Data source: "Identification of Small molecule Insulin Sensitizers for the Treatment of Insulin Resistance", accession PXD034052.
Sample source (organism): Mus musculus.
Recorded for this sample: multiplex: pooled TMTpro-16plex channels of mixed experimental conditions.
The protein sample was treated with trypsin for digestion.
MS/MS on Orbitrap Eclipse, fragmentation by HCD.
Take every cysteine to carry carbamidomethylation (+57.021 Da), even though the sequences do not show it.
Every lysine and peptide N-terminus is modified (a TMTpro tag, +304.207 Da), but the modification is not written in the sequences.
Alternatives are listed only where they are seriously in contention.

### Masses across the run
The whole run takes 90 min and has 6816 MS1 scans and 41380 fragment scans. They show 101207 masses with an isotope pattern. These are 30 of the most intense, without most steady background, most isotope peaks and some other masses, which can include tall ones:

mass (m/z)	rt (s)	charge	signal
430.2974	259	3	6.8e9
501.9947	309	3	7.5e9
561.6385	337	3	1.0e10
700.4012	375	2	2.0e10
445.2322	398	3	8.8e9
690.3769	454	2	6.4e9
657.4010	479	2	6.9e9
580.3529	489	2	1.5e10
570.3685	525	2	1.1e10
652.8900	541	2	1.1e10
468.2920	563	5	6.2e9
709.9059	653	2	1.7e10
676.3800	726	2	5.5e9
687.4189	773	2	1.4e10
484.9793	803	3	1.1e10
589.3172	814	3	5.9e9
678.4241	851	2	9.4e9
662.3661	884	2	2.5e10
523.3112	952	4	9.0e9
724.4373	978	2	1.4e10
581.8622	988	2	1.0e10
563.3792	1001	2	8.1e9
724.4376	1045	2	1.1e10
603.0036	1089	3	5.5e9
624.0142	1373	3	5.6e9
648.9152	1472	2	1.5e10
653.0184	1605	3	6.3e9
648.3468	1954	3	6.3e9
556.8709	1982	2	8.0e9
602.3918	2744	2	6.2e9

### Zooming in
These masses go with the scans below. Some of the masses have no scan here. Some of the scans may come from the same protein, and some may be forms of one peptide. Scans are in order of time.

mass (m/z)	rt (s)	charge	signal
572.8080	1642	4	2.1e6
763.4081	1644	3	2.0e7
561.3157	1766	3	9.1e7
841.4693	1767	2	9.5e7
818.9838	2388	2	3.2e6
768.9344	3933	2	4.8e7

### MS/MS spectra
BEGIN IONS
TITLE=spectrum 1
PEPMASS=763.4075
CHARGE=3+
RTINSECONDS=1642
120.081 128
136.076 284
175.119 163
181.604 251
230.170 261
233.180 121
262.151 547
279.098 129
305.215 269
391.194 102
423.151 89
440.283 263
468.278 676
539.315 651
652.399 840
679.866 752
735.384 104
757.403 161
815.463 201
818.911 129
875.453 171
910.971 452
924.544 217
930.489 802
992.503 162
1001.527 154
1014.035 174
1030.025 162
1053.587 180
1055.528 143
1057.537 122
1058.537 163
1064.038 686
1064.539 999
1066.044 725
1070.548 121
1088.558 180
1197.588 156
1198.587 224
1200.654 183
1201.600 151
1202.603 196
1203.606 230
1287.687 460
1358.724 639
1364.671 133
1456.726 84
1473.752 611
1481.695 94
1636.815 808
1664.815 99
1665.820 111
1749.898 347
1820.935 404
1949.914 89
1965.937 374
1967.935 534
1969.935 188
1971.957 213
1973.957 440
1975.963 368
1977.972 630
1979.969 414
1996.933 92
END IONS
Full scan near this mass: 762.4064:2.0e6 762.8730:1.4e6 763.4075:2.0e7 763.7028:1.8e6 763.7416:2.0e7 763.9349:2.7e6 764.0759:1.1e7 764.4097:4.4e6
Matches:
#1 YALYDASFETKESR (confidence 99%)
Source protein: Destrin (Dstn, Q9R0P5)
Matched peaks: 120.08: imm(F); 136.08: imm(Y); 175.12: y1; 262.15: y2; 279.10: internal-YD; 305.22: tag ion; 391.19: y3; 440.28: a1; 468.28: b1; 539.32: b2; 652.40: b3; 679.87: y9++; 757.40: parent-H2O+++; 815.46: b4; 818.91: y11++; 875.45: y12++; 910.97: y13++; 924.54: y5; 930.49: b5; 1001.53: b6; 1014.04: b12++; 1053.59: y6; 1070.55: b7-H2O; 1088.56: b7; 1200.65: y7; 1287.69: y8; 1358.72: y9; 1364.67: b9; 1456.73: y10-NH3; 1473.75: y10; 1636.82: y11; 1749.90: y12; 1820.94: y13

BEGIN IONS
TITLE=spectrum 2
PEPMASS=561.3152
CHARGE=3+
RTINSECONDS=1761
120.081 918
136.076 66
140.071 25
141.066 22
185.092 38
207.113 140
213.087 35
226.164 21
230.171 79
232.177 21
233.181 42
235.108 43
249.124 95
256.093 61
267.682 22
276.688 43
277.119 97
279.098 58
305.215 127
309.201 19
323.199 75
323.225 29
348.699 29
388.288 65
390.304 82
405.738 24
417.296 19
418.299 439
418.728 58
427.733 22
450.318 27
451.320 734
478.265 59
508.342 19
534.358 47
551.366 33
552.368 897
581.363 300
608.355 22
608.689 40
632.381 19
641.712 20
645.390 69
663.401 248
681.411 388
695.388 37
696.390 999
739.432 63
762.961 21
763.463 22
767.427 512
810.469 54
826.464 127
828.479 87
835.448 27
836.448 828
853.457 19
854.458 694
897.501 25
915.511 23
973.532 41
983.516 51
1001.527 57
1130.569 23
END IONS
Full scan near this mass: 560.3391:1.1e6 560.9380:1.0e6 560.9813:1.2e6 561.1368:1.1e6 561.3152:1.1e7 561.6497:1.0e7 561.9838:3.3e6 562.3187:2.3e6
Matches:
#1 LYDASFETK (confidence 99%)
Source protein: Destrin (Dstn, Q9R0P5)
Matched peaks: 120.08: imm(F); 136.08: imm(Y); 207.11: internal-SF-CO; 226.16: y1++; 235.11: internal-SF; 249.12: internal-FE-CO; 267.68: y2-H2O++; 276.69: y2++; 277.12: internal-FE; 279.10: internal-YD; 305.22: tag ion; 390.30: a1; 405.74: y4-H2O++; 418.30: b1; 451.32: y1; 534.36: y2-H2O; 552.37: y2; 581.36: b2; 663.40: y3-H2O; 681.41: y3; 696.39: b3; 739.43: a4; 767.43: b4; 810.47: y4-H2O; 826.46: a5; 828.48: y4; 836.45: b5-H2O; 854.46: b5; 897.50: y5-H2O; 915.51: y5; 973.53: a6; 983.52: b6-H2O; 1001.53: b6; 1130.57: b7

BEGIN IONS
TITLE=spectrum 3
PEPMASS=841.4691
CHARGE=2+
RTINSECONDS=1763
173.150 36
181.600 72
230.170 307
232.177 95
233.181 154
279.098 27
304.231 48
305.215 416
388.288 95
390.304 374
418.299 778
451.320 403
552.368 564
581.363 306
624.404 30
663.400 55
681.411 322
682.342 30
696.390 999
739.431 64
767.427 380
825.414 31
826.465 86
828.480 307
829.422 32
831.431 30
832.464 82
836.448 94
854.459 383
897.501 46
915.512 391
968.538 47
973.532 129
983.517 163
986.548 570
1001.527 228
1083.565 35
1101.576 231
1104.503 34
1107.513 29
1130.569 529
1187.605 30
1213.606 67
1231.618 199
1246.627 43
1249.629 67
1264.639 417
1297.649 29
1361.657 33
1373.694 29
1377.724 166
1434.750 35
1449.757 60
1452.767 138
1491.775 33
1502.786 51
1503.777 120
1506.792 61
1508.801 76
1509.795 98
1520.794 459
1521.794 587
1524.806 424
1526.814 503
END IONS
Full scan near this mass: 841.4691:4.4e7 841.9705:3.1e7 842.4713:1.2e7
The same neutral mass as scan 2, at another charge and at about the same time. Shared peaks include scan 2's b5, b6, b7, y1, y2, y3, y4 and y5.
Matches:
#1 LYDASFETK (confidence 99%)
Source protein: Destrin (Dstn, Q9R0P5)
Matched peaks: 279.10: internal-YD; 305.22: tag ion; 390.30: a1; 418.30: b1; 451.32: y1; 552.37: y2; 581.36: b2; 663.40: y3-H2O; 681.41: y3; 696.39: b3; 739.43: a4; 767.43: b4; 826.47: a5; 828.48: y4; 832.46: parent-H2O++; 836.45: b5-H2O; 854.46: b5; 897.50: y5-H2O; 915.51: y5; 968.54: y6-H2O; 973.53: a6; 983.52: b6-H2O; 986.55: y6; 1001.53: b6; 1083.57: y7-H2O; 1101.58: y7; 1130.57: b7; 1213.61: b8-H2O; 1231.62: b8; 1246.63: y8-H2O; 1264.64: y8

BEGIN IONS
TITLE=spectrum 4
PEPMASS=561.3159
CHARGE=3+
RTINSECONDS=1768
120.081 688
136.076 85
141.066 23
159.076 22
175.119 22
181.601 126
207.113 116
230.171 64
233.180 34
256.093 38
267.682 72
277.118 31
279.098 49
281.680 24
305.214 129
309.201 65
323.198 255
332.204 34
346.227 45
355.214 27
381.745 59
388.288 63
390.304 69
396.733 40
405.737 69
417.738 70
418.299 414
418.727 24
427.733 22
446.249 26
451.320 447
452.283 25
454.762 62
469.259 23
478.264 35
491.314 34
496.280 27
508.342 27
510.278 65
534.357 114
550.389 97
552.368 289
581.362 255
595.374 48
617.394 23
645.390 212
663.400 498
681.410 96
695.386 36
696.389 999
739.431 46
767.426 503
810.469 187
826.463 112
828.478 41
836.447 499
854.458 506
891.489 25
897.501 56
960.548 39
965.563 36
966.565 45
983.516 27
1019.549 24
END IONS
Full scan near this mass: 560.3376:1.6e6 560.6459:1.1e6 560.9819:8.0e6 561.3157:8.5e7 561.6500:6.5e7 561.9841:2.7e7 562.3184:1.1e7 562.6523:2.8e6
The same precursor as scan 2 and at about the same time. Shared peaks include that scan's b2, b3, b4, b5, y1, y2, y3 and y4.
Matches:
#1 LYDASFETK (confidence 99%)
Source protein: Destrin (Dstn, Q9R0P5)
Matched peaks: 120.08: imm(F); 136.08: imm(Y); 141.07: internal-AS-H2O; 159.08: internal-AS; 267.68: y2-H2O++; 277.12: internal-FE; 279.10: internal-YD; 305.21: tag ion; 332.20: y3-H2O++; 390.30: a1; 405.74: y4-H2O++; 418.30: b1; 451.32: y1; 534.36: y2-H2O; 552.37: y2; 581.36: b2; 663.40: y3-H2O; 681.41: y3; 696.39: b3; 739.43: a4; 767.43: b4; 810.47: y4-H2O; 826.46: a5; 828.48: y4; 836.45: b5-H2O; 854.46: b5; 897.50: y5-H2O; 983.52: b6-H2O

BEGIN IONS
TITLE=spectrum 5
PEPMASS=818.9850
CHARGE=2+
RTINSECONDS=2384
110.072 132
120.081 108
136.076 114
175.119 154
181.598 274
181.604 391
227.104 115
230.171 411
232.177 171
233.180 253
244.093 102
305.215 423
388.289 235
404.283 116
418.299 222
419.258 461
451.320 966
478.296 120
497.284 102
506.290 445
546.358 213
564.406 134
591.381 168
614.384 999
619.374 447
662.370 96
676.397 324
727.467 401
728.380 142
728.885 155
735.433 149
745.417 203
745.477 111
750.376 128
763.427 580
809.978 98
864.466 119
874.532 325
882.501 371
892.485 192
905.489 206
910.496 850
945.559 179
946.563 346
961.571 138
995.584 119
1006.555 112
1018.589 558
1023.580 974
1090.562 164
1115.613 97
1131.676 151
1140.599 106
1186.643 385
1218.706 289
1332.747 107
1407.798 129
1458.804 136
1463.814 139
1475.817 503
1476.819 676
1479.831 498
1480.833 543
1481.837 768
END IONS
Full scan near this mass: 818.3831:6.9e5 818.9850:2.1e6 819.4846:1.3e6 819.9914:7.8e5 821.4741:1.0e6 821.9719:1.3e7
Matches:
#1 NSLGSFIYK (confidence 99%)
Source protein: Mediator of RNA polymerase II transcription subunit 8 (Med8, Q9D7W5)
Matched peaks: 120.08: imm(F); 136.08: imm(Y); 305.22: tag ion; 419.26: b1; 451.32: y1; 478.30: a2; 506.29: b2; 591.38: a3; 614.38: y2; 619.37: b3; 676.40: b4; 727.47: y3; 735.43: a5; 745.42: b5-H2O; 763.43: b5; 809.98: parent-H2O++; 874.53: y4; 882.50: a6; 892.49: b6-H2O; 910.50: b6; 961.57: y5; 995.58: a7; 1006.56: b7-NH3; 1018.59: y6; 1023.58: b7; 1131.68: y7; 1186.64: b8; 1218.71: y8

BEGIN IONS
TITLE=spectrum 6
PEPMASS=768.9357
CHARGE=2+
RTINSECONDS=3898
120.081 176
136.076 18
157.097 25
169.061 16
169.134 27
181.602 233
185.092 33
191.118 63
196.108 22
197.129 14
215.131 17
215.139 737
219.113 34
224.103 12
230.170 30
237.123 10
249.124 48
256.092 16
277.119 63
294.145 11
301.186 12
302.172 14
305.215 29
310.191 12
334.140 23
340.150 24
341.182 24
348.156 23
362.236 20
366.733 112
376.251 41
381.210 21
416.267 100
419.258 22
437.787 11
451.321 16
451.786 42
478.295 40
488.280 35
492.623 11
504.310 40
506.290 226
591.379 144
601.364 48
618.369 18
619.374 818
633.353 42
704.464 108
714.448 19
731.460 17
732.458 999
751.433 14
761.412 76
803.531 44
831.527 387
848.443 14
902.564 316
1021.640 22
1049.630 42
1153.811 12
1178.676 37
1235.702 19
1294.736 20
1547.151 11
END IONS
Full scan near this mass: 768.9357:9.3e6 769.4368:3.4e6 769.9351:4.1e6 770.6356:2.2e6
Matches:
#1 GGSLIVAFEGSPV (confidence 99%)
Source protein: Destrin (Dstn, Q9R0P5)
Matched peaks: 120.08: imm(F); 157.10: internal-SP-CO; 185.09: internal-SP; 191.12: internal-AF-CO; 197.13: y2-H2O; 215.14: y2; 219.11: internal-AF; 249.12: internal-FE-CO; 277.12: internal-FE; 302.17: y3; 305.22: tag ion; 334.14: internal-FEG; 341.18: y4-H2O; 348.16: internal-AFE; 362.24: b1; 419.26: b2; 478.30: a3; 488.28: b3-H2O; 506.29: b3; 591.38: a4; 601.36: b4-H2O; 619.37: b4; 704.46: a5; 714.45: b5-H2O; 732.46: b5; 803.53: a6; 831.53: b6; 902.56: b7; 1021.64: a8; 1049.63: b8; 1178.68: b9; 1235.70: b10

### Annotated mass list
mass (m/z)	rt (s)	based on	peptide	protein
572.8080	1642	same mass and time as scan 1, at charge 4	YALYDASFETKESR	Dstn
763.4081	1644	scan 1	YALYDASFETKESR	Dstn
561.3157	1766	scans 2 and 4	LYDASFETK	Dstn
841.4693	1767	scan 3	LYDASFETK	Dstn
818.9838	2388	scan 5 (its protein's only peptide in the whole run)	NSLGSFIYK	Med8 (rests on one peptide)
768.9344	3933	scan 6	GGSLIVAFEGSPV	Dstn

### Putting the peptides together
- Scans 1, 2, 3, 4 and 6: 3 peptides of Destrin (Dstn, Q9R0P5). These scans cover residues 82-95 and 153-165 of its 165 residues.